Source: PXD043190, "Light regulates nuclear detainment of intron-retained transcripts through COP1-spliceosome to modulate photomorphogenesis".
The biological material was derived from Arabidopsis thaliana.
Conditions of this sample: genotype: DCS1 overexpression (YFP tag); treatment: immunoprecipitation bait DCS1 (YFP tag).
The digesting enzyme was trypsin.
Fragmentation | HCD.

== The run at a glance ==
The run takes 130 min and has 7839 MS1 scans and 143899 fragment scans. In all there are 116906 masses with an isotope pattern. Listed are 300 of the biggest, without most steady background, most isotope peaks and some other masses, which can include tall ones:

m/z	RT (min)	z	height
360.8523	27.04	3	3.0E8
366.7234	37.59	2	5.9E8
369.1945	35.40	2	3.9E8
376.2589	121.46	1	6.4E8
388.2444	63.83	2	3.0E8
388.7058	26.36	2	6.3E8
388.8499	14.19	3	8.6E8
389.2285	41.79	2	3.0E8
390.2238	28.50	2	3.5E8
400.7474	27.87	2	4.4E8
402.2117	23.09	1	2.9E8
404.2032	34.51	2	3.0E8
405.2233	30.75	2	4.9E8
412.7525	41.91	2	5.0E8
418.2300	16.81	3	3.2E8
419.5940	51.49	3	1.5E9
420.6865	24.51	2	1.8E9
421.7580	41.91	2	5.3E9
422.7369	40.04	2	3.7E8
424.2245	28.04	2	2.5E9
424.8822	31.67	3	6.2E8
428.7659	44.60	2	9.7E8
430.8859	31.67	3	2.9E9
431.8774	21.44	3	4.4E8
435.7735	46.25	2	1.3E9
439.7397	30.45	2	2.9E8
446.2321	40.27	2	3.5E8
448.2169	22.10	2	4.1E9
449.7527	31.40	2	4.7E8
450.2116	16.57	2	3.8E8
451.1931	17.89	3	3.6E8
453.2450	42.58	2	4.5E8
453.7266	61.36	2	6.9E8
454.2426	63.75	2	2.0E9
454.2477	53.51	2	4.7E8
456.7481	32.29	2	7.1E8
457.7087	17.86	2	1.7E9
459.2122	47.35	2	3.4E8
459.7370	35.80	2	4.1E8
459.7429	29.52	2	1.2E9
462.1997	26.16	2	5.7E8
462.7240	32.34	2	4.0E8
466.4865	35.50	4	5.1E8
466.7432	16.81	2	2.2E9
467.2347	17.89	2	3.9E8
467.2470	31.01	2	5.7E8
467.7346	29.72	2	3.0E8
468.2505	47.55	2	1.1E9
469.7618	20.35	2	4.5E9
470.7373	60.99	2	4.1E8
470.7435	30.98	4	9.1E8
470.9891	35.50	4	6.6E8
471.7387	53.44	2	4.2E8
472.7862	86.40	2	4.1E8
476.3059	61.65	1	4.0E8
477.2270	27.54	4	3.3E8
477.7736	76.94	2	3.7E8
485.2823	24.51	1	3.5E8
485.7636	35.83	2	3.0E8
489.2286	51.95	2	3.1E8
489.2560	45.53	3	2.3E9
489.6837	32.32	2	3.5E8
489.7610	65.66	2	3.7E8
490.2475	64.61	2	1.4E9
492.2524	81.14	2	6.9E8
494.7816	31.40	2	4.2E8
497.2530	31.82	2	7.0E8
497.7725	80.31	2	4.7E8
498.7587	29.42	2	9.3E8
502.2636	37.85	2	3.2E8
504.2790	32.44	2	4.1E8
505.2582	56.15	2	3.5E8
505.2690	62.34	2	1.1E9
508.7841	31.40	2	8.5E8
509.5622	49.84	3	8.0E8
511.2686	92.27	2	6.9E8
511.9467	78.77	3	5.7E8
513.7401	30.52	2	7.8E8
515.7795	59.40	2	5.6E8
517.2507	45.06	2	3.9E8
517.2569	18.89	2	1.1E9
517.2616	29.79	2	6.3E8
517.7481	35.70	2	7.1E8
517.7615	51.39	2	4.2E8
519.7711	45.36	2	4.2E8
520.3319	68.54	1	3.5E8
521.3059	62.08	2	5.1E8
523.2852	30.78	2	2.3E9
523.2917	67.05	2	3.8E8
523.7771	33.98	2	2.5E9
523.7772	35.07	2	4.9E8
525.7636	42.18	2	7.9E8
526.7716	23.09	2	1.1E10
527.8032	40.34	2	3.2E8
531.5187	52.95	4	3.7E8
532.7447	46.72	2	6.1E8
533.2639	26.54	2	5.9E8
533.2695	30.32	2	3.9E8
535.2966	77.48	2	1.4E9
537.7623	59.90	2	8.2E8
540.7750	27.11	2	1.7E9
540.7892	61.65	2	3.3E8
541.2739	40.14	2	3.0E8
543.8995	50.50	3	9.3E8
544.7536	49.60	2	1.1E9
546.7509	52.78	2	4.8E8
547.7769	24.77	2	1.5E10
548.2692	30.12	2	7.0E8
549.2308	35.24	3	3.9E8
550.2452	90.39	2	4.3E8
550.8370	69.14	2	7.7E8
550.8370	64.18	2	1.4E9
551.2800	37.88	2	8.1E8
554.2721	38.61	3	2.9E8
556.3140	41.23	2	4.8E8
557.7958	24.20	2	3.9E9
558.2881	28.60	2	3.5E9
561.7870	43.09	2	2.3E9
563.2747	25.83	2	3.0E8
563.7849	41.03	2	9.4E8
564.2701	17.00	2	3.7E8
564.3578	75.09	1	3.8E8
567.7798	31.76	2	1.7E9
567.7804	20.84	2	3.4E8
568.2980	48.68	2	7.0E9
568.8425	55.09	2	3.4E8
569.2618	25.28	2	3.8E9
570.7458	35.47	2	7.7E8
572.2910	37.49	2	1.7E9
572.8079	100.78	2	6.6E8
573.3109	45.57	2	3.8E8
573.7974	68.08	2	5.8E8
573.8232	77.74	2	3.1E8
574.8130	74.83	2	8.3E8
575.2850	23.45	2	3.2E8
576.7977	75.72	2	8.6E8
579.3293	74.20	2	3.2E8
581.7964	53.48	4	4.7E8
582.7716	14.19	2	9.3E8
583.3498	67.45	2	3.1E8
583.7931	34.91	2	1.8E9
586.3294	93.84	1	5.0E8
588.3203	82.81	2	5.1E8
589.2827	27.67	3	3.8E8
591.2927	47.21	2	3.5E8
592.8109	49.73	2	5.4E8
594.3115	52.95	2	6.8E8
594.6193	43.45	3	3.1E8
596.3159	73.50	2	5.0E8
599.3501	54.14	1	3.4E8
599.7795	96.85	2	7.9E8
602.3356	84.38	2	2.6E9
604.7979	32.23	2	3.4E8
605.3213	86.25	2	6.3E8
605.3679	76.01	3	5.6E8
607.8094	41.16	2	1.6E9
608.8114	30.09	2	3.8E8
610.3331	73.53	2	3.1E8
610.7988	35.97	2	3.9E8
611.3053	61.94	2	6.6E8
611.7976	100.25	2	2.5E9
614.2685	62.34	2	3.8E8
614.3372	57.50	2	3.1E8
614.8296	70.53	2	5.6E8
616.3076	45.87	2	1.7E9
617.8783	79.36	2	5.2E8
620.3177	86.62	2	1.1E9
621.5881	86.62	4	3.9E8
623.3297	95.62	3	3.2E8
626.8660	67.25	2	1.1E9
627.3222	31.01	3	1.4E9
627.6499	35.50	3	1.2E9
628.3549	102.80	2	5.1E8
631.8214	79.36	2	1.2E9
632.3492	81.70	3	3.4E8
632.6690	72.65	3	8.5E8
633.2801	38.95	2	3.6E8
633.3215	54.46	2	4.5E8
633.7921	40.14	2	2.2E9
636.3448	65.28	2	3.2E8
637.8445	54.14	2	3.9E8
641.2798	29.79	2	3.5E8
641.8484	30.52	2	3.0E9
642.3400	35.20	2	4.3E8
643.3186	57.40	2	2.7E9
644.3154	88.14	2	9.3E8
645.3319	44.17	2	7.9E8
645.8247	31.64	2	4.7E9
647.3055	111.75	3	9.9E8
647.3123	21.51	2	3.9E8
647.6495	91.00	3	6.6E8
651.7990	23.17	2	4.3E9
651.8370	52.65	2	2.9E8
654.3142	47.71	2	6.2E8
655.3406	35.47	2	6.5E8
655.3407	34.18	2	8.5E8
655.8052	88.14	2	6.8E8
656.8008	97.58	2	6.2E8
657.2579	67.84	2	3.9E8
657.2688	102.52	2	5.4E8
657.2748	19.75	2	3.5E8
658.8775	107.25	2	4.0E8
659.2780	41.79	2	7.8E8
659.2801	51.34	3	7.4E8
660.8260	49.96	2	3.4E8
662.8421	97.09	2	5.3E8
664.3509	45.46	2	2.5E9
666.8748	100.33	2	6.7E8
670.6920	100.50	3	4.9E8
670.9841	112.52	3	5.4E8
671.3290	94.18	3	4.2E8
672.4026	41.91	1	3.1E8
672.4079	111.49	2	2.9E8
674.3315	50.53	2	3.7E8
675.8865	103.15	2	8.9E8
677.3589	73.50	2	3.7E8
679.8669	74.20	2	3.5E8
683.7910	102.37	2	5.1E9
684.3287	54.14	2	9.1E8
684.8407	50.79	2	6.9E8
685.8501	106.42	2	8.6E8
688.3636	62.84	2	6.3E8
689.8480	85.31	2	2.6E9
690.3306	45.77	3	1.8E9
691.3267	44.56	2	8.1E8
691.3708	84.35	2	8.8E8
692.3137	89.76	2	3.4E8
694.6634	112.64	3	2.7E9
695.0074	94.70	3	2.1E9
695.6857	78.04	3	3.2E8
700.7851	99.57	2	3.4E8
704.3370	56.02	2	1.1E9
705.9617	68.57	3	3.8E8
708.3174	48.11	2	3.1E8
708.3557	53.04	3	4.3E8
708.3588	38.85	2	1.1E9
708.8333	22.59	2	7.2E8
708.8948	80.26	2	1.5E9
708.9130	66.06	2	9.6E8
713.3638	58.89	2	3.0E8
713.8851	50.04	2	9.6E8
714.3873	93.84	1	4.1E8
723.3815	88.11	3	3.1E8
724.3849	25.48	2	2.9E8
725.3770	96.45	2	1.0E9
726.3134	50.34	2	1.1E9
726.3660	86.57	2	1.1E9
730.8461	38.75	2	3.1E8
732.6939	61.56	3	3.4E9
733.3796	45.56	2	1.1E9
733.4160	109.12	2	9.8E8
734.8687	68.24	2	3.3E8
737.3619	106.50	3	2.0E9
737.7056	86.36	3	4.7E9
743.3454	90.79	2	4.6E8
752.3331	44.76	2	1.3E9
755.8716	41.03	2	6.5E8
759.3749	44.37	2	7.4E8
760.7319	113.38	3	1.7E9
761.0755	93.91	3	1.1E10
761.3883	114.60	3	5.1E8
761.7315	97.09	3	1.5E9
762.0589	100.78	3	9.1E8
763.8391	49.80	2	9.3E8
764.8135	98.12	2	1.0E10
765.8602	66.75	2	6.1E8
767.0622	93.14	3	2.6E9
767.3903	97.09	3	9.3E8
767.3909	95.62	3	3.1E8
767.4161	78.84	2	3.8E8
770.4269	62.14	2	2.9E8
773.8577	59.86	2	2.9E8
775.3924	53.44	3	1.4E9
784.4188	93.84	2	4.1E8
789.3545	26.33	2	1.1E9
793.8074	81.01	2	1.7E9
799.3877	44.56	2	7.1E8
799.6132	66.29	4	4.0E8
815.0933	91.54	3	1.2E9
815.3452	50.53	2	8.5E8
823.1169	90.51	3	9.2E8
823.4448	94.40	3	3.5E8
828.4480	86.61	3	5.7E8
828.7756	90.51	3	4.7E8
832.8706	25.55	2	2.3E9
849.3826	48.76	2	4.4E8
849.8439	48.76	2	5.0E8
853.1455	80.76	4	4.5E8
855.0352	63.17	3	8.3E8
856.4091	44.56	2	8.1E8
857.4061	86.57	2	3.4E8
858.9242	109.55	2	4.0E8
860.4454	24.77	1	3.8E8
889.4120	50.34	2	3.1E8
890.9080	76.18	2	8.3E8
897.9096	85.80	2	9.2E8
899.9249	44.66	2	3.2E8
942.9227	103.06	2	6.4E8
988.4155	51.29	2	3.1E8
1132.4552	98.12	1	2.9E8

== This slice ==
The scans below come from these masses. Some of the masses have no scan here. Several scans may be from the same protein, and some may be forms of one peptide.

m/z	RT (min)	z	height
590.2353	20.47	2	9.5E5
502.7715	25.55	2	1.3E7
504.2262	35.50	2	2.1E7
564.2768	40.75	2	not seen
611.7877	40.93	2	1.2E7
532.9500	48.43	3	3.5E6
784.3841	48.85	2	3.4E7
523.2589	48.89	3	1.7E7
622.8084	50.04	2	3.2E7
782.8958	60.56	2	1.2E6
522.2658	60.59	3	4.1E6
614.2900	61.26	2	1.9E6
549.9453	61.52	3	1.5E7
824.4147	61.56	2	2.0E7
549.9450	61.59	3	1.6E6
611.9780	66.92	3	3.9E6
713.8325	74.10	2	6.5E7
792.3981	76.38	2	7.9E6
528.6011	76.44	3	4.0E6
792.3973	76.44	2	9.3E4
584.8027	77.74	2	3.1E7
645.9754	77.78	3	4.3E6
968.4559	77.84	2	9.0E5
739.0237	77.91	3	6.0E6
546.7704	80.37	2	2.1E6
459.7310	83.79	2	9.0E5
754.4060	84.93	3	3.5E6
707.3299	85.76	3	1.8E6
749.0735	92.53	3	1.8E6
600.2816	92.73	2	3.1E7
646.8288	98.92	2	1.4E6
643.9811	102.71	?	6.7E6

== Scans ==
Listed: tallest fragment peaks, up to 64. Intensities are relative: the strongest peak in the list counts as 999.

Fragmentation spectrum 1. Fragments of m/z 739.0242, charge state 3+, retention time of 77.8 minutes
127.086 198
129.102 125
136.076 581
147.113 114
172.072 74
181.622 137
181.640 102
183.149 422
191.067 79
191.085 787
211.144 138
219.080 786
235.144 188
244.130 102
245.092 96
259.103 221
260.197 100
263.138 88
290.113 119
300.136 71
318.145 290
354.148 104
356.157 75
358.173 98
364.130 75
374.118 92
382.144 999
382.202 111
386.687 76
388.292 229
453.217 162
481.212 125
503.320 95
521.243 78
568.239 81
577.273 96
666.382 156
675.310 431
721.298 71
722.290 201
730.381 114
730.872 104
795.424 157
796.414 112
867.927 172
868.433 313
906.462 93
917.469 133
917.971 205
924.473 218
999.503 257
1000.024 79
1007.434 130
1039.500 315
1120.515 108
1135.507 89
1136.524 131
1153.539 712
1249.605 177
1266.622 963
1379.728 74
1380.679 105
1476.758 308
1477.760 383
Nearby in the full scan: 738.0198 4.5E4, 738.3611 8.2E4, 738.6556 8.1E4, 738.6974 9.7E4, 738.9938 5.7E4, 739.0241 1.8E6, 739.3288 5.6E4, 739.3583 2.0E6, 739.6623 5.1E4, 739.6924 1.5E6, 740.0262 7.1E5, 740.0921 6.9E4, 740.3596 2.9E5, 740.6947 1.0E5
Peptide: M[Oxidation]AYVSGNPILNDEEYDKLK
ID confidence: very high, 99%
Assigned peaks: {"y1-H2O": 129.10, "Imm-Y": 136.08, "y1": 147.11, "internal-GN": 172.07, "internal-PI-CO": 183.15, "a2": 191.09, "internal-PI": 211.14, "b2": 219.08, "internal-YV-CO": 235.14, "internal-DK": 244.13, "internal-SGN": 259.10, "y2": 260.20, "internal-YV": 263.14, "b3-CH4SO": 318.15, "a3": 354.15, "internal-SGNP": 356.16, "internal-VSGN": 358.17, "b3-H2O": 364.13, "internal-DEE": 374.12, "b3": 382.14, "y3": 388.29, "a4": 453.22, "b4": 481.21, "y4": 503.32, "b5": 568.24, "y9++": 577.27, "y5": 666.38, "b7-CH4SO": 675.31, "b7-H2O": 721.30, "b7-NH3": 722.29, "y6": 795.42, "y15++": 867.93, "y15++ isotope": 868.43, "y7-H2O": 906.46, "y16++": 917.47, "y16++ isotope": 917.97, "y7": 924.47, "y8": 1039.50, "y9": 1153.54, "y10-NH3": 1249.61, "y10": 1266.62, "y12": 1476.76, "y12 isotope": 1477.76}

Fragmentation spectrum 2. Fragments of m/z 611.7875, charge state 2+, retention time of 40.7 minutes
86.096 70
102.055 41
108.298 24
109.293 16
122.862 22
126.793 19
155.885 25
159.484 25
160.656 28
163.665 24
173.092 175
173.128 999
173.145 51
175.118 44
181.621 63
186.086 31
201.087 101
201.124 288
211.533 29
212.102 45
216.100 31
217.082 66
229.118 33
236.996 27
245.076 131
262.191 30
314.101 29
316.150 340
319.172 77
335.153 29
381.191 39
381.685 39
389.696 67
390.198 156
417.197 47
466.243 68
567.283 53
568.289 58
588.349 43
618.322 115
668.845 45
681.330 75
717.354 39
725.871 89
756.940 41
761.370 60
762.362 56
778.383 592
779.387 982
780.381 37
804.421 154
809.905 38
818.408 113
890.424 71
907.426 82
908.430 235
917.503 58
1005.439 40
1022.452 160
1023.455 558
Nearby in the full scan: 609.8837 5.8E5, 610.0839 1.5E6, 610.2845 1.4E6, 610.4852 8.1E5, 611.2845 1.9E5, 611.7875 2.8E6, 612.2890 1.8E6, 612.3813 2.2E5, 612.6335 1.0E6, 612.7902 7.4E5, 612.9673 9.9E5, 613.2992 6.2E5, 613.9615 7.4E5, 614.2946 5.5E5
Peptide: SLDEPNTFGSR
ID confidence: very high, 99%
Assigned peaks: {"Imm-L/I": 86.10, "Imm-E": 102.06, "a2": 173.13, "y1": 175.12, "b2": 201.12, "internal-PN": 212.10, "internal-NT": 216.10, "internal-DE-CO": 217.08, "internal-LD": 229.12, "internal-DE": 245.08, "b3": 316.15, "y3": 319.17, "y7++": 389.70, "y4": 466.24, "y5": 567.28, "y6": 681.33, "y7": 778.38, "y8": 907.43, "y9": 1022.45}

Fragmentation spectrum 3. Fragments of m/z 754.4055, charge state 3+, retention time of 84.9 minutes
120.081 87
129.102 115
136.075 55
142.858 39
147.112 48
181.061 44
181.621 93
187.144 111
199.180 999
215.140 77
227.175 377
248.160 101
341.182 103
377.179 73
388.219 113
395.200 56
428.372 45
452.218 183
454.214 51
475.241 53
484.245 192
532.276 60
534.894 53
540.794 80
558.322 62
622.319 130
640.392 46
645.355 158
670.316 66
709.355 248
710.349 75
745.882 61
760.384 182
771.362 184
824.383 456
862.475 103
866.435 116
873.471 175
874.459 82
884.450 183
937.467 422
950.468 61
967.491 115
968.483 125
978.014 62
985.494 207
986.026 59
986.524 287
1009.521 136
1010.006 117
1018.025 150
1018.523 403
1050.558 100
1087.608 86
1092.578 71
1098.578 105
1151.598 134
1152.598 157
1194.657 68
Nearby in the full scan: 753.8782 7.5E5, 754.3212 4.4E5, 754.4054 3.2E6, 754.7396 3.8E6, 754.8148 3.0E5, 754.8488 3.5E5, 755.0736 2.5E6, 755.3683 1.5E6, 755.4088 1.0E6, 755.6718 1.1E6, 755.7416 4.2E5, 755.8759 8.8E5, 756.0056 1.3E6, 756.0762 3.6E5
Peptide: IIPDKTNNTLTIIDSGIGM[Oxidation]TK
ID confidence: very high, 99%
Assigned peaks: {"y1-H2O": 129.10, "y1": 147.11, "internal-TL-CO": 187.14, "a2": 199.18, "internal-TL": 215.14, "b2": 227.18, "y2": 248.16, "internal-PDK": 341.18, "y4-CH4SO": 388.22, "y3": 395.20, "y4": 452.22, "y6-CH4SO": 558.32, "y6": 622.32, "y7-CH4SO": 645.36, "internal-PDKTNN": 670.32, "y7": 709.36, "y8-CH4SO": 760.38, "y8": 824.38, "y9-CH4SO": 873.47, "y9": 937.47, "y19-CH4SO++": 986.03, "y19-NH3++": 1009.52, "y19++": 1018.03, "y10": 1050.56, "y11": 1151.60, "y11 isotope": 1152.60}

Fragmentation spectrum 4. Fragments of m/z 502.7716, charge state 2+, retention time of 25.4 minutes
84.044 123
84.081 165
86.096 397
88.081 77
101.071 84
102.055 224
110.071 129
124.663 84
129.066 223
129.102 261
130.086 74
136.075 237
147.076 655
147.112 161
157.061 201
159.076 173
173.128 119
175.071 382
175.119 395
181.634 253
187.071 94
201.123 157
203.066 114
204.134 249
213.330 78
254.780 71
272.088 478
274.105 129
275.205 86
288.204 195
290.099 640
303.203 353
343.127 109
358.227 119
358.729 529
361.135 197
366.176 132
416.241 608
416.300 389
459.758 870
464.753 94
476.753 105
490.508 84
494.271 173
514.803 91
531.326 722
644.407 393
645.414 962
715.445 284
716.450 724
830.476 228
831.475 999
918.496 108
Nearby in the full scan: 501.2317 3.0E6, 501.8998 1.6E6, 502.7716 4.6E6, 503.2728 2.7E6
Peptide: SSDALDKIR
ID confidence: very high, 99%
Assigned peaks: {"Imm-K-NH3": 84.08, "Imm-L/I": 86.10, "a2": 147.08, "b2-H2O": 157.06, "b2": 175.07, "y1": 175.12, "b3-H2O": 272.09, "internal-SDA": 274.11, "y2": 288.20, "b3": 290.10, "b4-H2O": 343.13, "y6++": 358.23, "b4": 361.14, "y3": 416.30, "y4": 531.33, "y5": 644.41, "y6": 715.45, "y7": 830.48}

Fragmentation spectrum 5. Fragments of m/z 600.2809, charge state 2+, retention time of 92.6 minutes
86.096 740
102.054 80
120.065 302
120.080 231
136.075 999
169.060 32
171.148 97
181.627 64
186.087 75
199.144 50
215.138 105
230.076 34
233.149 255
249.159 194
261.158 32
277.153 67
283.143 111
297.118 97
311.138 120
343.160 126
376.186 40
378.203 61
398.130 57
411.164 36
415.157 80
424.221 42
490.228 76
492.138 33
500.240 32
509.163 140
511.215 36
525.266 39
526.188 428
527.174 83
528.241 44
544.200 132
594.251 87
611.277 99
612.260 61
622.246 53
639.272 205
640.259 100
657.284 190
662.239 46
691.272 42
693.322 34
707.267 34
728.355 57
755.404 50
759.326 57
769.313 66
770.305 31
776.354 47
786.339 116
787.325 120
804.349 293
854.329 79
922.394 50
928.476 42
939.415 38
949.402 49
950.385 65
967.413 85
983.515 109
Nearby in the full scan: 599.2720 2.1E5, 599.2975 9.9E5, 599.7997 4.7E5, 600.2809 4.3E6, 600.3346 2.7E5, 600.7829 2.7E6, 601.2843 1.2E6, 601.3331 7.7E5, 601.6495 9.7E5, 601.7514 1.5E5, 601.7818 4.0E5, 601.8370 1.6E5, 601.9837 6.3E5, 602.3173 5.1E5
Peptide: EGQNDIFYIT
ID confidence: very high, 99%
Assigned peaks: {"Imm-L/I": 86.10, "a1": 102.05, "y1": 120.07, "Imm-F": 120.08, "Imm-Y": 136.08, "b2-H2O": 169.06, "internal-GQ": 186.09, "y2-H2O": 215.14, "internal-ND": 230.08, "y2": 233.15, "internal-YI-CO": 249.16, "internal-IF": 261.16, "internal-YI": 277.15, "internal-FY-CO": 283.14, "b3-H2O": 297.12, "internal-FY": 311.14, "internal-NDI": 343.16, "internal-DIF": 376.19, "y3-H2O": 378.20, "b4-H2O": 411.16, "internal-GQND": 415.16, "internal-IFY": 424.22, "internal-NDIF": 490.23, "y4-H2O": 525.27, "b5-H2O": 526.19, "b5-NH3": 527.17, "b5": 544.20, "b6-H2O": 639.27, "b6-NH3": 640.26, "b6": 657.28, "a7": 776.35, "b7-H2O": 786.34, "b7-NH3": 787.33, "b7": 804.35, "a8": 939.42, "b8-H2O": 949.40, "b8-NH3": 950.39, "b8": 967.41}

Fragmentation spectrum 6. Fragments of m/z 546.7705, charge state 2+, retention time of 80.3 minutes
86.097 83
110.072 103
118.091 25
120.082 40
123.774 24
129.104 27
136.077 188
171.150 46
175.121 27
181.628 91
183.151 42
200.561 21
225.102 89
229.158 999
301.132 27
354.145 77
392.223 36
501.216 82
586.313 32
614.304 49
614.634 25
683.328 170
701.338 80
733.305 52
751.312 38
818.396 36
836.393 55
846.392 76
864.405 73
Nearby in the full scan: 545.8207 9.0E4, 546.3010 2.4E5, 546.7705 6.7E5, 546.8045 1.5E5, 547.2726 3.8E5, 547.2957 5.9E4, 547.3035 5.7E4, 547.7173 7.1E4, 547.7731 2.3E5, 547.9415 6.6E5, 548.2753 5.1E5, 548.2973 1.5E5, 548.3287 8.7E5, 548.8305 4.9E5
Peptide: HSEFISYPI
ID confidence: very high, 99%
Assigned peaks: {"Imm-L/I": 86.10, "Imm-H": 110.07, "Imm-F": 120.08, "Imm-Y": 136.08, "b2": 225.10, "y2": 229.16, "b3": 354.15, "y3": 392.22, "b4": 501.22, "b5": 614.30, "b6-H2O": 683.33, "b6": 701.34, "b7-H2O": 846.39, "b7": 864.41}

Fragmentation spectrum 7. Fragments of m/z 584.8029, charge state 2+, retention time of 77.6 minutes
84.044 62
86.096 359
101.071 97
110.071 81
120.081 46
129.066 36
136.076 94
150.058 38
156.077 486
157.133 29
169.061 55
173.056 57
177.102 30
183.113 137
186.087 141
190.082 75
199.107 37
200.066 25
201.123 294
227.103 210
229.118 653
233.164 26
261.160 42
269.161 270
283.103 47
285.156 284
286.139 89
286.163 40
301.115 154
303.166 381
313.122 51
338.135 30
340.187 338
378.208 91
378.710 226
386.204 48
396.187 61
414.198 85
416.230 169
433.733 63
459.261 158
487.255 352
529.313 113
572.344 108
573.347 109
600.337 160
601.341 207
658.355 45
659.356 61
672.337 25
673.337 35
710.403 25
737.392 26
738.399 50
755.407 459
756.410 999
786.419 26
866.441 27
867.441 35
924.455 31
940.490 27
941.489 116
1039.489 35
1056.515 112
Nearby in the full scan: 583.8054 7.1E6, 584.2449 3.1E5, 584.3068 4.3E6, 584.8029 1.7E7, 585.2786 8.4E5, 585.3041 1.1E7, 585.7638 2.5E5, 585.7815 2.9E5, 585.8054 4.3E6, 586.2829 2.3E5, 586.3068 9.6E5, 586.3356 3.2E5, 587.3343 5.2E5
Peptide: LDGQPELFIH
ID confidence: very high, 99%
Assigned peaks: {"Imm-E-H2O": 84.04, "Imm-L/I": 86.10, "Imm-Q": 101.07, "Imm-H": 110.07, "Imm-F": 120.08, "y1": 156.08, "a2": 201.12, "b2": 229.12, "y2": 269.16, "b3": 286.14, "internal-DGQ": 301.12, "internal-PEL": 340.19, "y6++": 378.21, "a4": 386.20, "b4-H2O": 396.19, "b4": 414.20, "y3": 416.23, "internal-PELF": 487.26, "y4": 529.31, "internal-PELFI": 600.34, "y5": 658.36, "y6-H2O": 737.39, "y6": 755.41, "y7-NH3": 866.44, "y8": 940.49}

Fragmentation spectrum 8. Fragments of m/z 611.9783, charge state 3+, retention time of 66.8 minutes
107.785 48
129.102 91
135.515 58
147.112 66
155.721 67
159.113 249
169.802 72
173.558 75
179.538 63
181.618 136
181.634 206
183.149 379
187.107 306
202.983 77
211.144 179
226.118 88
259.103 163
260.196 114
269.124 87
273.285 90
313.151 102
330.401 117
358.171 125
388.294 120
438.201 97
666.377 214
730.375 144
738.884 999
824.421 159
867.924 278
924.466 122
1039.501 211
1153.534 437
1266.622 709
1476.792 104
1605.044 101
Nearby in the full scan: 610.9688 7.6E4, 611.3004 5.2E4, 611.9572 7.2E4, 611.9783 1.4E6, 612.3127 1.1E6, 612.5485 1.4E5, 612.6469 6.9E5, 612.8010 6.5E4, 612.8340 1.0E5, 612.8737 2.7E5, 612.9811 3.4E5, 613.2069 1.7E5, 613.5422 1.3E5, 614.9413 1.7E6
Relative to scan 1, the neutral mass is about 381.14 Da lighter. The peaks in common include scan 1's y1, y2, y3, y5, y7, y9, y10 and y15++. Shifted by that mass: that scan's b5 to 187.11 (b2 here).
Peptide: VSGNPILNDEEYDKLK
ID confidence: very high, 99%
Assigned peaks: {"y1-H2O": 129.10, "y1": 147.11, "a2": 159.11, "internal-PI-CO": 183.15, "b2": 187.11, "internal-PI": 211.14, "b3-H2O": 226.12, "internal-SGN": 259.10, "y2": 260.20, "internal-GNP": 269.12, "b4": 358.17, "y3": 388.29, "b5-NH3": 438.20, "y5": 666.38, "y12-NH3++": 730.38, "y12++": 738.88, "y14++": 824.42, "y15++": 867.92, "y7": 924.47, "b10": 1039.50, "y9": 1153.53, "y10": 1266.62}

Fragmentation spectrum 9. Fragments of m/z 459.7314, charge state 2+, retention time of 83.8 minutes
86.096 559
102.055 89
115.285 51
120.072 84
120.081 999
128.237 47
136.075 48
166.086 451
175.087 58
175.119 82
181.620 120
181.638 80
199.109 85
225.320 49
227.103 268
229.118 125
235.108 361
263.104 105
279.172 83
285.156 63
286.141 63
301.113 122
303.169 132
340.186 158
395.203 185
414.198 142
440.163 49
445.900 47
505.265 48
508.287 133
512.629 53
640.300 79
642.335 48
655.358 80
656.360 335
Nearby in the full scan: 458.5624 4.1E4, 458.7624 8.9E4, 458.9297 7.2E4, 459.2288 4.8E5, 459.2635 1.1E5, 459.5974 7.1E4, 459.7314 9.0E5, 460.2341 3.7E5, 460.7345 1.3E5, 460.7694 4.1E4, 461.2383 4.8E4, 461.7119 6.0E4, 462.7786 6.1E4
Compared with scan 7, this peptide measures about 250.14 Da lighter. Recurring here: that scan's b2, b3 and b4. Shifted by that mass: that scan's y3 to 166.09 (y1 here), y4 to 279.17 (y2 here), y6 to 505.27 (y4 here).
Peptide: LDGQPELF
ID confidence: very high, 98%
Assigned peaks: {"Imm-L/I": 86.10, "Imm-E": 102.06, "Imm-F": 120.08, "y1": 166.09, "internal-PE-CO": 199.11, "internal-PE": 227.10, "b2": 229.12, "y2": 279.17, "b3": 286.14, "internal-DGQ": 301.11, "internal-PEL": 340.19, "b4": 414.20, "y4": 505.27, "b6": 640.30}

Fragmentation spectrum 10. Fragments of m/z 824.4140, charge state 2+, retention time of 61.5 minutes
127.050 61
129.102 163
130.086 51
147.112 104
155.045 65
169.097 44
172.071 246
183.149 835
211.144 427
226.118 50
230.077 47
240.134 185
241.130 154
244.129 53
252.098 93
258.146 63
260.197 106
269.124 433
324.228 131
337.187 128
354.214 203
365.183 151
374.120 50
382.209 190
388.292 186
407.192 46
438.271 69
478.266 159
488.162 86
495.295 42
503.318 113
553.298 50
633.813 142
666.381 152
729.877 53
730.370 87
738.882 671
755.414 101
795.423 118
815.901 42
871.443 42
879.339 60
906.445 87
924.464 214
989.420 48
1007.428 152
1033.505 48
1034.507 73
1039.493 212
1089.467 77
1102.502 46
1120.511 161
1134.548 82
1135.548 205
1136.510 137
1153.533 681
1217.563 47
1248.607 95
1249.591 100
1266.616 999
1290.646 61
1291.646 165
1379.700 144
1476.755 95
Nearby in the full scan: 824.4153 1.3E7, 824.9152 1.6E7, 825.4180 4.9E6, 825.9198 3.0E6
Compared with scan 8, the neutral mass is about 186.10 Da lighter. Shared peaks include scan 8's y1, y2, y3, y5, y7, y9, y10 and y12++. Moved by the same mass: that scan's b4 to 172.07 (b2 here).
Peptide: GNPILNDEEYDKLK
ID confidence: very high, 99%
Assigned peaks: {"y1-H2O": 129.10, "y1-NH3": 130.09, "y1": 147.11, "b2-NH3": 155.05, "b2": 172.07, "internal-PI-CO": 183.15, "internal-PI": 211.14, "internal-ND": 230.08, "a3": 241.13, "internal-DK": 244.13, "b3-NH3": 252.10, "y2": 260.20, "b3": 269.12, "internal-PIL": 324.23, "a4": 354.21, "b4-NH3": 365.18, "internal-DEE": 374.12, "b4": 382.21, "y3": 388.29, "internal-YDK": 407.19, "internal-NPIL": 438.27, "b5-NH3": 478.27, "internal-NDEE": 488.16, "b5": 495.30, "y4": 503.32, "internal-PILND": 553.30, "y10++": 633.81, "y5": 666.38, "y12-H2O++": 729.88, "y12-NH3++": 730.37, "y12++": 738.88, "y6": 795.42, "parent-NH3++": 815.90, "y7": 924.46, "y8": 1039.49, "y9-NH3": 1136.51, "y9": 1153.53, "y10-H2O": 1248.61, "y10-NH3": 1249.59, "y10": 1266.62, "y11": 1379.70, "y12": 1476.76}

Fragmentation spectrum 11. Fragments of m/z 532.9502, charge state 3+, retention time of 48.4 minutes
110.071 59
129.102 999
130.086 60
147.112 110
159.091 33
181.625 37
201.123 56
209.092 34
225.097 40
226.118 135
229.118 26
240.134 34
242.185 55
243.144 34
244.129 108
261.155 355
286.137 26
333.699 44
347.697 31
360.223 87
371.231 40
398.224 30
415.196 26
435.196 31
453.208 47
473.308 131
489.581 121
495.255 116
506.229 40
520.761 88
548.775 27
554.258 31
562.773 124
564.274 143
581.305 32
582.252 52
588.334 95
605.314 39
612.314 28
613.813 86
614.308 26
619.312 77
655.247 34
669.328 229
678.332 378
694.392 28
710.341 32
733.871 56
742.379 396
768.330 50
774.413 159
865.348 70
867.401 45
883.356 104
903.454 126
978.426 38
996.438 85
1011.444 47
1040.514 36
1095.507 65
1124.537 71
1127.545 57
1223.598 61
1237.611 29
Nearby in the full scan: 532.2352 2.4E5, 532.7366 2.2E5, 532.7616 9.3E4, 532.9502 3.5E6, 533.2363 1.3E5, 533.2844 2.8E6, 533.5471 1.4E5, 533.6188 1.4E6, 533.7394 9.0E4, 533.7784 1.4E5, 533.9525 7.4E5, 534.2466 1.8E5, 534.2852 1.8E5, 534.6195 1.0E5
Peptide: IKEVSHEWDLVNK
ID confidence: very high, 99%
Assigned peaks: {"Imm-H": 110.07, "y1-H2O": 129.10, "y1-NH3": 130.09, "y1": 147.11, "Imm-W": 159.09, "internal-EV-CO": 201.12, "internal-SH": 225.10, "internal-EV": 229.12, "b2": 242.19, "y2-H2O": 243.14, "y2-NH3": 244.13, "y2": 261.16, "b6++": 347.70, "y3": 360.22, "b3": 371.23, "internal-WDL": 415.20, "internal-EVSH": 453.21, "y4": 473.31, "y12+++": 495.26, "y8++": 520.76, "b9-NH3++": 554.26, "b9++": 562.77, "y9++": 564.27, "y5": 588.33, "y10++": 613.81, "b10++": 619.31, "y11-H2O++": 669.33, "y11++": 678.33, "b6": 694.39, "y12-NH3++": 733.87, "y12++": 742.38, "y6": 774.41, "y7": 903.45, "y8": 1040.51, "b9": 1124.54, "y9": 1127.55, "b10": 1237.61}

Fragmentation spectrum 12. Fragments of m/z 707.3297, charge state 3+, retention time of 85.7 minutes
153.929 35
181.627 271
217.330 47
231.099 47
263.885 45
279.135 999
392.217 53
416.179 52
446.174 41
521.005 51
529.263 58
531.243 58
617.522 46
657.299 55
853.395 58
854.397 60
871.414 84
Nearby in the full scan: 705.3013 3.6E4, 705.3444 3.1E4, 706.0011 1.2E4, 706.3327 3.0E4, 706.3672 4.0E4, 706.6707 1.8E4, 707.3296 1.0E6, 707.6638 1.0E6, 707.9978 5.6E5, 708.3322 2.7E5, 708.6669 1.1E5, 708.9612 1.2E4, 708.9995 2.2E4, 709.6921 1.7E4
Peptide: ATTEQSGPVGGDNVDSNVLPY
ID confidence: low, 60%
Assigned peaks: {"internal-TE": 231.10, "y2": 279.14, "y3": 392.22, "internal-NVDS": 416.18, "b5": 531.24, "b9-H2O": 853.40, "b9-NH3": 854.40, "b9": 871.41}

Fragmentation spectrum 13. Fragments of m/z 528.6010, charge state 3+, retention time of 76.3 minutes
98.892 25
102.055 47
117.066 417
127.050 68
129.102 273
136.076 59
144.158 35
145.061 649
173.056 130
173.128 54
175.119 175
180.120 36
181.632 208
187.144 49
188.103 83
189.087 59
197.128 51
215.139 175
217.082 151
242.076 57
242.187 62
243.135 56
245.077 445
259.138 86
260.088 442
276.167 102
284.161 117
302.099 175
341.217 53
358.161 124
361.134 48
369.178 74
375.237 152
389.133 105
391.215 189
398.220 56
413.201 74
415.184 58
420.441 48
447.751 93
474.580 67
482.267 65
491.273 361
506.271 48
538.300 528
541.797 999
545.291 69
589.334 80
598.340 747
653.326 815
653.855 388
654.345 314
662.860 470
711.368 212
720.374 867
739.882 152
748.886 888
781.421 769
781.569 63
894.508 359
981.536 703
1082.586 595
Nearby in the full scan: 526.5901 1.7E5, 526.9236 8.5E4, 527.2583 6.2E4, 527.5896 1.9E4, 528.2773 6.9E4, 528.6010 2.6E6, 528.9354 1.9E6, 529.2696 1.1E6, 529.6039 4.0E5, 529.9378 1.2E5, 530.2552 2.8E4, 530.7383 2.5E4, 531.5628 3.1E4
Peptide: SGDELTSLKDYVTR
ID confidence: very high, 99%
Assigned peaks: {"Imm-E": 102.06, "a2": 117.07, "b2-H2O": 127.05, "Imm-Y": 136.08, "b2": 145.06, "internal-GD": 173.06, "y1": 175.12, "internal-LT-CO": 187.14, "internal-TS": 189.09, "internal-LT-H2O": 197.13, "internal-LT": 215.14, "internal-DE-CO": 217.08, "b3-H2O": 242.08, "internal-LK": 242.19, "internal-EL": 243.14, "internal-DE": 245.08, "y2-NH3": 259.14, "b3": 260.09, "y2": 276.17, "internal-GDE": 302.10, "internal-DEL": 358.16, "a4": 361.13, "y3": 375.24, "b4": 389.13, "y6++": 391.22, "internal-GDEL": 415.18, "y8-H2O++": 482.27, "y8++": 491.27, "y4": 538.30, "y9++": 541.80, "y10-H2O++": 589.33, "y10++": 598.34, "y5": 653.33, "y11-H2O++": 653.86, "y11-NH3++": 654.35, "y11++": 662.86, "y12-H2O++": 711.37, "y12++": 720.37, "y13-H2O++": 739.88, "y13++": 748.89, "y6": 781.42, "y7": 894.51, "y8": 981.54, "y9": 1082.59}

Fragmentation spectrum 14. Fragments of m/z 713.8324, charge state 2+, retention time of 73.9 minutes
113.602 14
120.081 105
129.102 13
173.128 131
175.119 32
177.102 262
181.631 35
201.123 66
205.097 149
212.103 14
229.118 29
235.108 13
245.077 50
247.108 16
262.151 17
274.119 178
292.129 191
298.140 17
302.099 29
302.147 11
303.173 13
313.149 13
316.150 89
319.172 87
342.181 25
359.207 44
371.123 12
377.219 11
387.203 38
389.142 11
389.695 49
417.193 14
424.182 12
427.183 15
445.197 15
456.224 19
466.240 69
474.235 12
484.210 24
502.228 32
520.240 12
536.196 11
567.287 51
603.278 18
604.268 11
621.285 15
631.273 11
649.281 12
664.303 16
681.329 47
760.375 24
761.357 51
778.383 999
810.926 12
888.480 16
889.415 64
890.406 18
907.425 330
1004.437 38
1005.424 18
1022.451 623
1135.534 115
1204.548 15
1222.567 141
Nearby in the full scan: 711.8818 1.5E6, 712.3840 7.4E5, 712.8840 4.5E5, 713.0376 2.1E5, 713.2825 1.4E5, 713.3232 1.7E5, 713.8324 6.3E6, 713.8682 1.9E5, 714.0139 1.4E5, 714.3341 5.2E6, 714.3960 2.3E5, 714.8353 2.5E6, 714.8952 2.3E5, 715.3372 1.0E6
Against scan 2, the neutral mass is about 204.09 Da heavier. Shared peaks include that scan's y3, y4, y5, y6, y7, y7++, y8 and y9. Shifted by that mass: that scan's b3 to 520.24 (b5 here).
Peptide: GFSLDEPNTFGSR
ID confidence: very high, 99%
Assigned peaks: {"Imm-F": 120.08, "internal-SL-CO": 173.13, "y1": 175.12, "a2": 177.10, "internal-SL": 201.12, "b2": 205.10, "internal-PN": 212.10, "internal-LD": 229.12, "internal-FS": 235.11, "internal-DE": 245.08, "y2": 262.15, "b3-H2O": 274.12, "b3": 292.13, "internal-SLD-H2O": 298.14, "y3-NH3": 302.15, "internal-PNT": 313.15, "internal-SLD": 316.15, "y3": 319.17, "b4-H2O": 387.20, "y7++": 389.70, "y4": 466.24, "b5-H2O": 502.23, "b5": 520.24, "y5": 567.29, "y11-NH3++": 603.28, "internal-PNTFGS": 604.27, "a6": 621.29, "b6-H2O": 631.27, "b6": 649.28, "y6-NH3": 664.30, "y6": 681.33, "y7-H2O": 760.38, "y7-NH3": 761.36, "y7": 778.38, "y8-H2O": 889.42, "y8-NH3": 890.41, "y8": 907.43, "y9-H2O": 1004.44, "y9-NH3": 1005.42, "y9": 1022.45, "y10": 1135.53, "y11-H2O": 1204.55, "y11": 1222.57}

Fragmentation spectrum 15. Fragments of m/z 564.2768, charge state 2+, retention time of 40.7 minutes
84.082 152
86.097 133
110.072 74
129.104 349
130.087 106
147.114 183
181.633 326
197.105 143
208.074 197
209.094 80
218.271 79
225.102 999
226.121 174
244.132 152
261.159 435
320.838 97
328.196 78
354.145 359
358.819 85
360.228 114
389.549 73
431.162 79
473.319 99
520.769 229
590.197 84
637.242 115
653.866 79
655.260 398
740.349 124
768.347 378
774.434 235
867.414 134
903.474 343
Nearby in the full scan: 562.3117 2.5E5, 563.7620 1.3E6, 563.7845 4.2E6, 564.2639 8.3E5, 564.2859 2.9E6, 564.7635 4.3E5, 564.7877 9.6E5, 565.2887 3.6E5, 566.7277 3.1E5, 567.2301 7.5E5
Against scan 11, this peptide measures about 469.29 Da lighter. The peaks in common include scan 11's y1, y2, y3, y4, y7 and y8++. Shifted by that mass: that scan's b6 to 225.10 (b2 here), b9 to 655.26 (b5 here).
Peptide: SHEWDLVNK
ID confidence: very high, 99%
Assigned peaks: {"Imm-K-NH3": 84.08, "Imm-L/I": 86.10, "Imm-H": 110.07, "y1-H2O": 129.10, "y1-NH3": 130.09, "y1": 147.11, "a2": 197.11, "b2": 225.10, "y2-NH3": 244.13, "y2": 261.16, "b3": 354.15, "y3": 360.23, "internal-EWD": 431.16, "y4": 473.32, "y8++": 520.77, "b5-H2O": 637.24, "b5": 655.26, "a6": 740.35, "b6": 768.35, "y6": 774.43, "b7": 867.41, "y7": 903.47}

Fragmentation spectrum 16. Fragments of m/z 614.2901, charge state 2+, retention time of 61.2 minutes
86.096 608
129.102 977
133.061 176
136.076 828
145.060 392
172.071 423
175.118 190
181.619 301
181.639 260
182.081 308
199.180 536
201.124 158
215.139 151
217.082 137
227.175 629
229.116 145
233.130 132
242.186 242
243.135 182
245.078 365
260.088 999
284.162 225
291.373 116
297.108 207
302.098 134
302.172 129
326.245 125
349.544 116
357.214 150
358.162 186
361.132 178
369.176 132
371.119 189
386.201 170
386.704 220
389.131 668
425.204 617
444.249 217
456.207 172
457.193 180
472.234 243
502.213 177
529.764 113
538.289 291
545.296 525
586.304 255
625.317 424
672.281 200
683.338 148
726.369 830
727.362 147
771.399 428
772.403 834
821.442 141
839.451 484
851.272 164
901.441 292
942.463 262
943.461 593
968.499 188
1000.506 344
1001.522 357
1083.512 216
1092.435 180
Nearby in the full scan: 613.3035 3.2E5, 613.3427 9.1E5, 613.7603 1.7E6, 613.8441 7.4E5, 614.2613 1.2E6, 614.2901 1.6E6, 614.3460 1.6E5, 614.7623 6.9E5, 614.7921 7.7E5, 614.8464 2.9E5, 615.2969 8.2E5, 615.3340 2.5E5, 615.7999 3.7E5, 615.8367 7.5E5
Relative to scan 13, the neutral mass is about 356.22 Da lighter. Shared peaks include that scan's b2, b3 and b4. Moved by the same mass: scan 13's y4 to 182.08 (y1 here), y5 to 297.11 (y2 here), y6 to 425.20 (y3 here), y7 to 538.29 (y4 here), y8 to 625.32 (y5 here).
Peptide: SGDELTSLKDY
ID confidence: very high, 99%
Assigned peaks: {"Imm-L/I": 86.10, "Imm-Y": 136.08, "b2": 145.06, "y1": 182.08, "b3": 260.09, "internal-LTS-H2O": 284.16, "y2": 297.11, "internal-GDE": 302.10, "internal-LTS": 302.17, "internal-LKD": 357.21, "internal-DEL": 358.16, "b4-H2O": 371.12, "b4": 389.13, "y3": 425.20, "b5": 502.21, "y4": 538.29, "y5": 625.32, "b7-H2O": 672.28, "y6": 726.37, "y7-H2O": 821.44, "y7": 839.45, "y8": 968.50, "y9": 1083.51}

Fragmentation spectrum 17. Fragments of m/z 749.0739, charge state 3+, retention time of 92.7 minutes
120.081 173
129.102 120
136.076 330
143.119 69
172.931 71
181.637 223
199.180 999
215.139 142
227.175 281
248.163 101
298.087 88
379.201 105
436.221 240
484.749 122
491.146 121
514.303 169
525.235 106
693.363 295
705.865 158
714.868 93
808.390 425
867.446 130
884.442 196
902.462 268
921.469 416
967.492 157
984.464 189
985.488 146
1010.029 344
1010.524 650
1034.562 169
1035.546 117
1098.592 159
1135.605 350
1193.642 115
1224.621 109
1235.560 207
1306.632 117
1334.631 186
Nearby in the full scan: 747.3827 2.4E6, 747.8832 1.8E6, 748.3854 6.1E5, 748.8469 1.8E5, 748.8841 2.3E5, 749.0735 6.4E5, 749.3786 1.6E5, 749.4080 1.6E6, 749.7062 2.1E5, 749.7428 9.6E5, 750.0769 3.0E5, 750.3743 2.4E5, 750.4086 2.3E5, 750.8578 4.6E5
Relative to scan 3, this peptide measures about 15.99 Da lighter. Recurring here: that scan's b2 and y2. Moved by the same mass: scan 3's y3 to 379.20, y4 to 436.22, y7 to 693.36, y8 to 808.39, y9 to 921.47.
Peptide: IIPDKTNNTLTIIDSGIGMTK
ID confidence: high, 90%
Assigned peaks: {"y1-H2O": 129.10, "a2": 199.18, "internal-TL": 215.14, "b2": 227.18, "y2": 248.16, "y3": 379.20, "y4": 436.22, "y7": 693.36, "y8": 808.39, "y9": 921.47, "y19++": 1010.03, "y19++ isotope": 1010.52, "y10": 1034.56, "y11": 1135.61, "b11-H2O": 1193.64}

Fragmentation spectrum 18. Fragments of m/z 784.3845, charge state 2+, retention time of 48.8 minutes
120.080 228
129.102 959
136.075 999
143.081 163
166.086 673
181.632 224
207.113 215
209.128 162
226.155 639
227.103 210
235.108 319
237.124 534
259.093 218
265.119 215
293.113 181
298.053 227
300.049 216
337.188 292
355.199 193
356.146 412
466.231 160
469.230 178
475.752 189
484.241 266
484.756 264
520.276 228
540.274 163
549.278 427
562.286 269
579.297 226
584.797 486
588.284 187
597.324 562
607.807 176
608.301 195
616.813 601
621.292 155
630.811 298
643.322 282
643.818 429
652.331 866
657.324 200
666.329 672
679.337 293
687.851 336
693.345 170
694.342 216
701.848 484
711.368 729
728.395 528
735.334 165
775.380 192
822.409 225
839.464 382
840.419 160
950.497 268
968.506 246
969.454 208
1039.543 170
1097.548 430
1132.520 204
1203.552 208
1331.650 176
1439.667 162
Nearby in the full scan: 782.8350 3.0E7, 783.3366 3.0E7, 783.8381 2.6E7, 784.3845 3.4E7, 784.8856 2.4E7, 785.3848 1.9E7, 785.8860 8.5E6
Peptide: KPEEINKEEYAAF
ID confidence: very high, 99%
Assigned peaks: {"Imm-F": 120.08, "Imm-Y": 136.08, "internal-AA": 143.08, "y1": 166.09, "internal-YA-CO": 207.11, "b2-NH3": 209.13, "b2": 226.16, "internal-PE": 227.10, "internal-YA": 235.11, "y2": 237.12, "internal-EE": 259.09, "internal-EY-CO": 265.12, "internal-EY": 293.11, "b3-H2O": 337.19, "b3": 355.20, "internal-PEE": 356.15, "b4-H2O": 466.23, "internal-PEEI": 469.23, "b8-H2O++": 475.75, "b4": 484.24, "b8++": 484.76, "b9-H2O++": 540.27, "b9++": 549.28, "b5": 597.32, "b10++": 630.81, "b11-H2O++": 657.32, "b11++": 666.33, "b6-NH3": 694.34, "b12++": 701.85, "b6": 711.37, "parent-H2O++": 775.38, "b7": 839.46, "b8-H2O": 950.50, "b8": 968.51, "b9": 1097.55, "b11": 1331.65, "y12": 1439.67}

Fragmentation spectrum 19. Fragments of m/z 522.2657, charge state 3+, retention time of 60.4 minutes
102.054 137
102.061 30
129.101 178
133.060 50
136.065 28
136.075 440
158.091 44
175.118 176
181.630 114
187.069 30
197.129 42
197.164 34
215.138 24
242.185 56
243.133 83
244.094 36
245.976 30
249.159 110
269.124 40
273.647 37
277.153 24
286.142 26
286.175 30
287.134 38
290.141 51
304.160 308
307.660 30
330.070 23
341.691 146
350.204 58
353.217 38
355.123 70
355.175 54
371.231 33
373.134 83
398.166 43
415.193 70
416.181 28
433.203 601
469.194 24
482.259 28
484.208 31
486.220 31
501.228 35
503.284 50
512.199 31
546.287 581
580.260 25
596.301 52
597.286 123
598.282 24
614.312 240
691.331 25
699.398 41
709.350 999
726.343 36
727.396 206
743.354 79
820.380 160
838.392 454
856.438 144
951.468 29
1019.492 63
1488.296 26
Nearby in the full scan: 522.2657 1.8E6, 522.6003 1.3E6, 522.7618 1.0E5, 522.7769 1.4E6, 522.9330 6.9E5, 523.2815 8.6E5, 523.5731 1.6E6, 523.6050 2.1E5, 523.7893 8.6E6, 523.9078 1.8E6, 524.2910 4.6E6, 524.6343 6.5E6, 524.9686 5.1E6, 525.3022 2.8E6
Peptide: LKEDQLEYLEER
ID confidence: very high, 99%
Assigned peaks: {"Imm-E": 102.05, "Imm-Y": 136.08, "y1-NH3": 158.09, "y1": 175.12, "internal-LE-CO": 215.14, "b2": 242.19, "internal-LE": 243.13, "internal-DQ": 244.09, "internal-YL-CO": 249.16, "y4++": 273.65, "internal-YL": 277.15, "y2-NH3": 287.13, "y2": 304.16, "b5++": 307.66, "b3-H2O": 353.22, "internal-EDQ-H2O": 355.12, "y5++": 355.18, "b3": 371.23, "internal-EDQ": 373.13, "y3-H2O": 415.19, "y3-NH3": 416.18, "y3": 433.20, "internal-EDQL": 486.22, "internal-KEDQ": 501.23, "y4": 546.29, "b5-H2O": 596.30, "b5-NH3": 597.29, "b5": 614.31, "a6": 699.40, "y5": 709.35, "b6": 727.40, "y6-H2O": 820.38, "y6": 838.39, "b7": 856.44, "y7": 951.47, "b8": 1019.49}

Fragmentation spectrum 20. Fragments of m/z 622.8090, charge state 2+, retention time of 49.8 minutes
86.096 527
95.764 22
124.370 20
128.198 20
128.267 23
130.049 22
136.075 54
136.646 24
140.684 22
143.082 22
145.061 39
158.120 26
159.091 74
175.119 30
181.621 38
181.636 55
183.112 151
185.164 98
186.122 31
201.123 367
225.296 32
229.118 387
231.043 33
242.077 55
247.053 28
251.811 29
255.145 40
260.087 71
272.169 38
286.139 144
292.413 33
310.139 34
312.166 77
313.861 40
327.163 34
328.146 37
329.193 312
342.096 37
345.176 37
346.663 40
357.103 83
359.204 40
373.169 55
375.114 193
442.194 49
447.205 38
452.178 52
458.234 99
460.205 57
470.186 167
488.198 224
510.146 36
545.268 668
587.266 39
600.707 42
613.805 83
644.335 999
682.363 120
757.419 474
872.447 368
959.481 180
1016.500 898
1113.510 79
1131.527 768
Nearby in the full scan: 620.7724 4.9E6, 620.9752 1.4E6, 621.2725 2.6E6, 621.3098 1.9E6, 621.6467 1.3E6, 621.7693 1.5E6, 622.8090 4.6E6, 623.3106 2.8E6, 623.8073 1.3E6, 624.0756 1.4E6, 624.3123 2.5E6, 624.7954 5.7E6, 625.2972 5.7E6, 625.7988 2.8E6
Peptide: IDGSDIVSEGPR
ID confidence: very high, 99%
Assigned peaks: {"Imm-L/I": 86.10, "internal-GS": 145.06, "y1": 175.12, "a2": 201.12, "b2": 229.12, "internal-DGS-H2O": 242.08, "y2-NH3": 255.15, "internal-DGS": 260.09, "y2": 272.17, "b3": 286.14, "y3-NH3": 312.17, "y3": 329.19, "a4": 345.18, "b4": 373.17, "internal-DGSD": 375.11, "y4": 458.23, "a5": 460.21, "b5-H2O": 470.19, "b5": 488.20, "y5": 545.27, "parent-H2O++": 613.81, "y6": 644.34, "y7": 757.42, "y8": 872.45, "y9": 959.48, "y10": 1016.50, "y11-H2O": 1113.51, "y11": 1131.53}

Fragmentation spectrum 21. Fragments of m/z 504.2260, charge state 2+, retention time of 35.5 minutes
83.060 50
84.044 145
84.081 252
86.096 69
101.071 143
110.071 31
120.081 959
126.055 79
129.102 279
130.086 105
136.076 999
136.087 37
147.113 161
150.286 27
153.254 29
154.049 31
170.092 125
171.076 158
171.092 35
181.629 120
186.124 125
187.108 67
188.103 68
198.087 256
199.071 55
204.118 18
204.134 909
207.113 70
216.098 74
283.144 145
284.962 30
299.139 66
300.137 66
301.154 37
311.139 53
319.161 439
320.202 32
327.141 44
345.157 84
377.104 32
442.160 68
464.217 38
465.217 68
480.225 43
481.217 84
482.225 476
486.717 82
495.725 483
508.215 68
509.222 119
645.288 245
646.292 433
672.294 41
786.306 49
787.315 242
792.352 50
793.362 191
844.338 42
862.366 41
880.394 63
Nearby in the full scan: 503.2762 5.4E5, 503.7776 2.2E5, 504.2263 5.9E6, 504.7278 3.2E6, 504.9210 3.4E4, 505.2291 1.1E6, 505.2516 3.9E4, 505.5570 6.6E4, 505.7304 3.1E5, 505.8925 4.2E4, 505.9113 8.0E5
Peptide: QSFYYDGK
ID confidence: very high, 99%
Assigned peaks: {"Imm-Q-NH3": 84.04, "Imm-K-NH3": 84.08, "a1": 101.07, "Imm-F": 120.08, "y1-H2O": 129.10, "y1-NH3": 130.09, "Imm-Y": 136.08, "y1": 147.11, "y2-H2O": 186.12, "y2-NH3": 187.11, "a2": 188.10, "b2-H2O": 198.09, "b2-NH3": 199.07, "y2": 204.13, "b2": 216.10, "internal-FY-CO": 283.14, "y3-H2O": 301.15, "internal-FY": 311.14, "y3": 319.16, "b3-H2O": 345.16, "internal-YYD": 442.16, "y4-H2O": 464.22, "y4": 482.23, "b4-H2O": 508.22, "y5": 645.29, "b6-H2O": 786.31, "y6": 792.35, "y7-NH3": 862.37}

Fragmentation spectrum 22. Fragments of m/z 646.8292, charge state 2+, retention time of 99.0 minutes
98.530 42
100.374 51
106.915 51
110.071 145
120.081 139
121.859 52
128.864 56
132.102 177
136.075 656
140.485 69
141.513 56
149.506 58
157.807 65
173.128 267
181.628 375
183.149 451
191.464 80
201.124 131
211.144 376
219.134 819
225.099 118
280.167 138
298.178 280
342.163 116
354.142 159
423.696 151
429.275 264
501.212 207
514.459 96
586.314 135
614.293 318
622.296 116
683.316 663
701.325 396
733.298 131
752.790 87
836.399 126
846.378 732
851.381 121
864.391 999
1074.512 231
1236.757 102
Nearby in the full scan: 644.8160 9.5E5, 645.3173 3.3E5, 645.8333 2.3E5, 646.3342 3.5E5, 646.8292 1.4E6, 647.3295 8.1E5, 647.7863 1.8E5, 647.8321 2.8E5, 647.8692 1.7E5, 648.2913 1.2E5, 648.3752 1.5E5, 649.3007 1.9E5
Compared with scan 6, this peptide measures about 200.12 Da heavier. The peaks in common include scan 6's b2, b3, b4, b5, b6 and b7. Shifted by that mass: scan 6's y2 to 429.28 (y4 here).
Peptide: HSEFISYPISL
ID confidence: very high, 99%
Assigned peaks: {"Imm-H": 110.07, "Imm-F": 120.08, "y1": 132.10, "Imm-Y": 136.08, "internal-PI-CO": 183.15, "y2-H2O": 201.12, "internal-PI": 211.14, "y2": 219.13, "b2": 225.10, "internal-PIS-H2O": 280.17, "internal-PIS": 298.18, "b6-H2O++": 342.16, "b3": 354.14, "b7-H2O++": 423.70, "y4": 429.28, "b4": 501.21, "b5": 614.29, "b6-H2O": 683.32, "b6": 701.33, "a7": 836.40, "b7-H2O": 846.38, "b7": 864.39}

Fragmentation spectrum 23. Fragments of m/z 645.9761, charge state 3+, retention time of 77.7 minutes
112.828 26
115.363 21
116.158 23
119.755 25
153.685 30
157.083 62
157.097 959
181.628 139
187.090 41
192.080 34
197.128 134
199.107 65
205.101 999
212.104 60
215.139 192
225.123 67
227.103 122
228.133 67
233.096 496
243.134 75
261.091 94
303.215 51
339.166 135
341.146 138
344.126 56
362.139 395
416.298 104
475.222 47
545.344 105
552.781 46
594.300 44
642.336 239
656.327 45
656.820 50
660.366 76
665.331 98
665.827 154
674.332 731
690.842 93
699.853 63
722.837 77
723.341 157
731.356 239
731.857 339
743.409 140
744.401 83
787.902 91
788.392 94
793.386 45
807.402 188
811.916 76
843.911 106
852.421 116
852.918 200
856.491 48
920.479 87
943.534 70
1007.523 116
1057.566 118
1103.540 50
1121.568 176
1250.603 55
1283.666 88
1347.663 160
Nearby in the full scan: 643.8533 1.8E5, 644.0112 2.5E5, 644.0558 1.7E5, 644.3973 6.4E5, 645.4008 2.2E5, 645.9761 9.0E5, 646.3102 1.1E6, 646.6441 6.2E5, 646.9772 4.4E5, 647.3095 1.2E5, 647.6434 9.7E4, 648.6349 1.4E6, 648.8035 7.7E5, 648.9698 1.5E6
Peptide: TMEINPENSIM[Oxidation]DELRK
ID confidence: very high, 99%
Assigned peaks: {"internal-PE-CO": 199.11, "a2": 205.10, "internal-NP": 212.10, "internal-EI-CO": 215.14, "internal-EI-H2O": 225.12, "internal-PE": 227.10, "internal-IN": 228.13, "b2": 233.10, "internal-EI": 243.13, "internal-ME": 261.09, "y2": 303.22, "internal-NPE": 341.15, "b3-H2O": 344.13, "b3": 362.14, "y3": 416.30, "b4": 475.22, "y4": 545.34, "y9-NH3++": 552.78, "y11-CH4SO++": 642.34, "y5": 660.37, "y11-H2O++": 665.33, "y11-NH3++": 665.83, "y11++": 674.33, "y12-NH3++": 722.84, "y12++": 731.36, "y12++ isotope": 731.86, "y6-CH4SO": 743.41, "y13++": 787.90, "y6": 807.40, "y14-NH3++": 843.91, "y14++": 852.42, "y14++ isotope": 852.92, "y7-CH4SO": 856.49, "y7": 920.48, "y8": 1007.52, "y9-CH4SO": 1057.57, "y9-H2O": 1103.54, "y9": 1121.57, "y10": 1250.60, "y11-CH4SO": 1283.67, "y11": 1347.66}

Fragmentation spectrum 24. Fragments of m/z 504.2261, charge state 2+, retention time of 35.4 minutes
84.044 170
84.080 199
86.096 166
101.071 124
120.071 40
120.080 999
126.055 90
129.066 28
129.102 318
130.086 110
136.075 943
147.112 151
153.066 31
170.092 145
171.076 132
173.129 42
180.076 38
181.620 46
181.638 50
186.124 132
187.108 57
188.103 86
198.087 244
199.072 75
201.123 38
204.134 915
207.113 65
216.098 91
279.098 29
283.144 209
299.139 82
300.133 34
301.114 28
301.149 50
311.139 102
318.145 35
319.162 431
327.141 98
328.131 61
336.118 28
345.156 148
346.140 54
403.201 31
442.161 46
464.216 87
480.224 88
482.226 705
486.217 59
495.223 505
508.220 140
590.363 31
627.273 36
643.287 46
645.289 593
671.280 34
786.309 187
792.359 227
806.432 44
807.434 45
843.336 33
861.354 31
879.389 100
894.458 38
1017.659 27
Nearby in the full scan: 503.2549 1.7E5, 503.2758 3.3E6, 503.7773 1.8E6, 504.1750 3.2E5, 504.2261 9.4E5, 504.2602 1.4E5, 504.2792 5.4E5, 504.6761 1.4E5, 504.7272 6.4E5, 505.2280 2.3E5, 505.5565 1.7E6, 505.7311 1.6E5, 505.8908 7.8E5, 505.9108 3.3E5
Same precursor as scan 21 and at about the same time. Recurring here: scan 21's b2, y1, y2, y3, y4, y5 and y6.
Peptide: QSFYYDGK
ID confidence: very high, 99%
Assigned peaks: {"Imm-Q-NH3": 84.04, "Imm-K-NH3": 84.08, "a1": 101.07, "Imm-F": 120.08, "y1-H2O": 129.10, "y1-NH3": 130.09, "Imm-Y": 136.08, "y1": 147.11, "y2-H2O": 186.12, "y2-NH3": 187.11, "a2": 188.10, "b2-H2O": 198.09, "b2-NH3": 199.07, "y2": 204.13, "b2": 216.10, "internal-YD": 279.10, "internal-FY-CO": 283.14, "y3-H2O": 301.15, "internal-FY": 311.14, "y3": 319.16, "internal-YDG": 336.12, "b3-H2O": 345.16, "b3-NH3": 346.14, "internal-YYD": 442.16, "y4-H2O": 464.22, "y4": 482.23, "parent-H2O++": 495.22, "b4-H2O": 508.22, "y5-H2O": 627.27, "y5": 645.29, "b5-H2O": 671.28, "b6-H2O": 786.31, "y6": 792.36, "b7-H2O": 843.34, "y7": 879.39}

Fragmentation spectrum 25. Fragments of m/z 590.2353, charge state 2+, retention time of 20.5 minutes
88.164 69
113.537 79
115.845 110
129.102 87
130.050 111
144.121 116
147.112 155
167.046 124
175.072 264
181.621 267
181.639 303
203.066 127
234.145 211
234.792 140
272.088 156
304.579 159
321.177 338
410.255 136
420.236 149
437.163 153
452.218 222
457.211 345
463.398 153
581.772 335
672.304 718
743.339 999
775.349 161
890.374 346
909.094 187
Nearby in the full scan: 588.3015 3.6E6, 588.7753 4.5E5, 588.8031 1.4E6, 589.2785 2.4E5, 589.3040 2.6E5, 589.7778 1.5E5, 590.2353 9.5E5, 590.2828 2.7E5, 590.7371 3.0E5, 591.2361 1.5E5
Peptide: DSSM[Oxidation]AGYMSSK
ID confidence: high, 95%
Assigned peaks: {"y1-H2O": 129.10, "y1": 147.11, "a2": 175.07, "b2": 203.07, "y2": 234.15, "b3-H2O": 272.09, "y3": 321.18, "y4": 452.22, "y6": 672.30, "y7": 743.34, "y8": 890.37}

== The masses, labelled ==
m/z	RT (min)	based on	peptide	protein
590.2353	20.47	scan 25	DSSM[Oxidation]AGYMSSK	HSP90-2
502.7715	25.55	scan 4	SSDALDKIR	HSP90-2 (or a close relative)
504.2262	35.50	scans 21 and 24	QSFYYDGK	PGRL1A
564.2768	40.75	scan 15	SHEWDLVNK	HSP90-2 (or a close relative)
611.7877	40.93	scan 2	SLDEPNTFGSR	HSP90-2 (or a close relative)
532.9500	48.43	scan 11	IKEVSHEWDLVNK	HSP90-2 (or a close relative)
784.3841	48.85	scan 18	KPEEINKEEYAAF	HSP90-2 (or a close relative)
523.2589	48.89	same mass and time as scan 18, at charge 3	KPEEINKEEYAAF	HSP90-2 (or a close relative)
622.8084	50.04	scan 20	IDGSDIVSEGPR	PGRL1A
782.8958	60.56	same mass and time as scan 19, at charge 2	LKEDQLEYLEER	HSP90-2
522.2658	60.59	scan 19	LKEDQLEYLEER	HSP90-2
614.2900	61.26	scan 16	SGDELTSLKDY	HSP90-2 (or a close relative)
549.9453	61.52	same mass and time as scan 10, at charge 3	GNPILNDEEYDKLK	PGRL1A
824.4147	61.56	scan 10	GNPILNDEEYDKLK	PGRL1A
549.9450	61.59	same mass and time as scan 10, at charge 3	GNPILNDEEYDKLK	PGRL1A
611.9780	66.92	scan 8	VSGNPILNDEEYDKLK	PGRL1A
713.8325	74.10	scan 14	GFSLDEPNTFGSR	HSP90-2 (or a close relative)
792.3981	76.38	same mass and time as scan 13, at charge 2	SGDELTSLKDYVTR	HSP90-2 (or a close relative)
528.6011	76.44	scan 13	SGDELTSLKDYVTR	HSP90-2 (or a close relative)
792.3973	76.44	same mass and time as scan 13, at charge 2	SGDELTSLKDYVTR	HSP90-2 (or a close relative)
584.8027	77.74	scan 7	LDGQPELFIH	HSP90-2 (or a close relative)
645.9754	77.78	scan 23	TMEINPENSIM[Oxidation]DELRK	HSP90-2 (or a close relative)
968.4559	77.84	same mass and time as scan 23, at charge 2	TMEINPENSIM[Oxidation]DELRK	HSP90-2 (or a close relative)
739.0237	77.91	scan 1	M[Oxidation]AYVSGNPILNDEEYDKLK	PGRL1A
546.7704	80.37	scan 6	HSEFISYPI	HSP90-2 (or a close relative)
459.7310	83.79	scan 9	LDGQPELF	HSP90-2 (or a close relative)
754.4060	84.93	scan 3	IIPDKTNNTLTIIDSGIGM[Oxidation]TK	HSP90-2 (or a close relative)
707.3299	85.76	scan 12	ATTEQSGPVGGDNVDSNVLPY (uncertain)	PGRL1A, if the peptide is right
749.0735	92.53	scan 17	IIPDKTNNTLTIIDSGIGMTK	HSP90-2 (or a close relative)
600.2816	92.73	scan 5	EGQNDIFYIT	HSP90-2 (or a close relative)
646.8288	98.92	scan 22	HSEFISYPISL	HSP90-2 (or a close relative)
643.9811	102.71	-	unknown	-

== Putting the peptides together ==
- Scans 1, 8, 10, 20, 21 and 24: 5 peptides of PGR5-like protein 1A, chloroplastic (PGRL1A, Q8H112). These scans cover residues 104-111, 148-166 and 171-182 of its 324 residues. Scan 12 may belong here too.
- Scans 2, 3, 4, 5, 6, 7, 9, 11, 13, 14, 15, 16, 17, 18, 19, 22, 23 and 25: 17 peptides of Heat shock protein 90-2 (HSP90-2, P55737). These scans cover residues 39-47, 57-87, 178-189, 198-208, 251-263, 271-283, 441-454, 457-466, 592-602, 604-619 and 646-658 of its 699 residues. 15 of the peptides could also come from a close relative.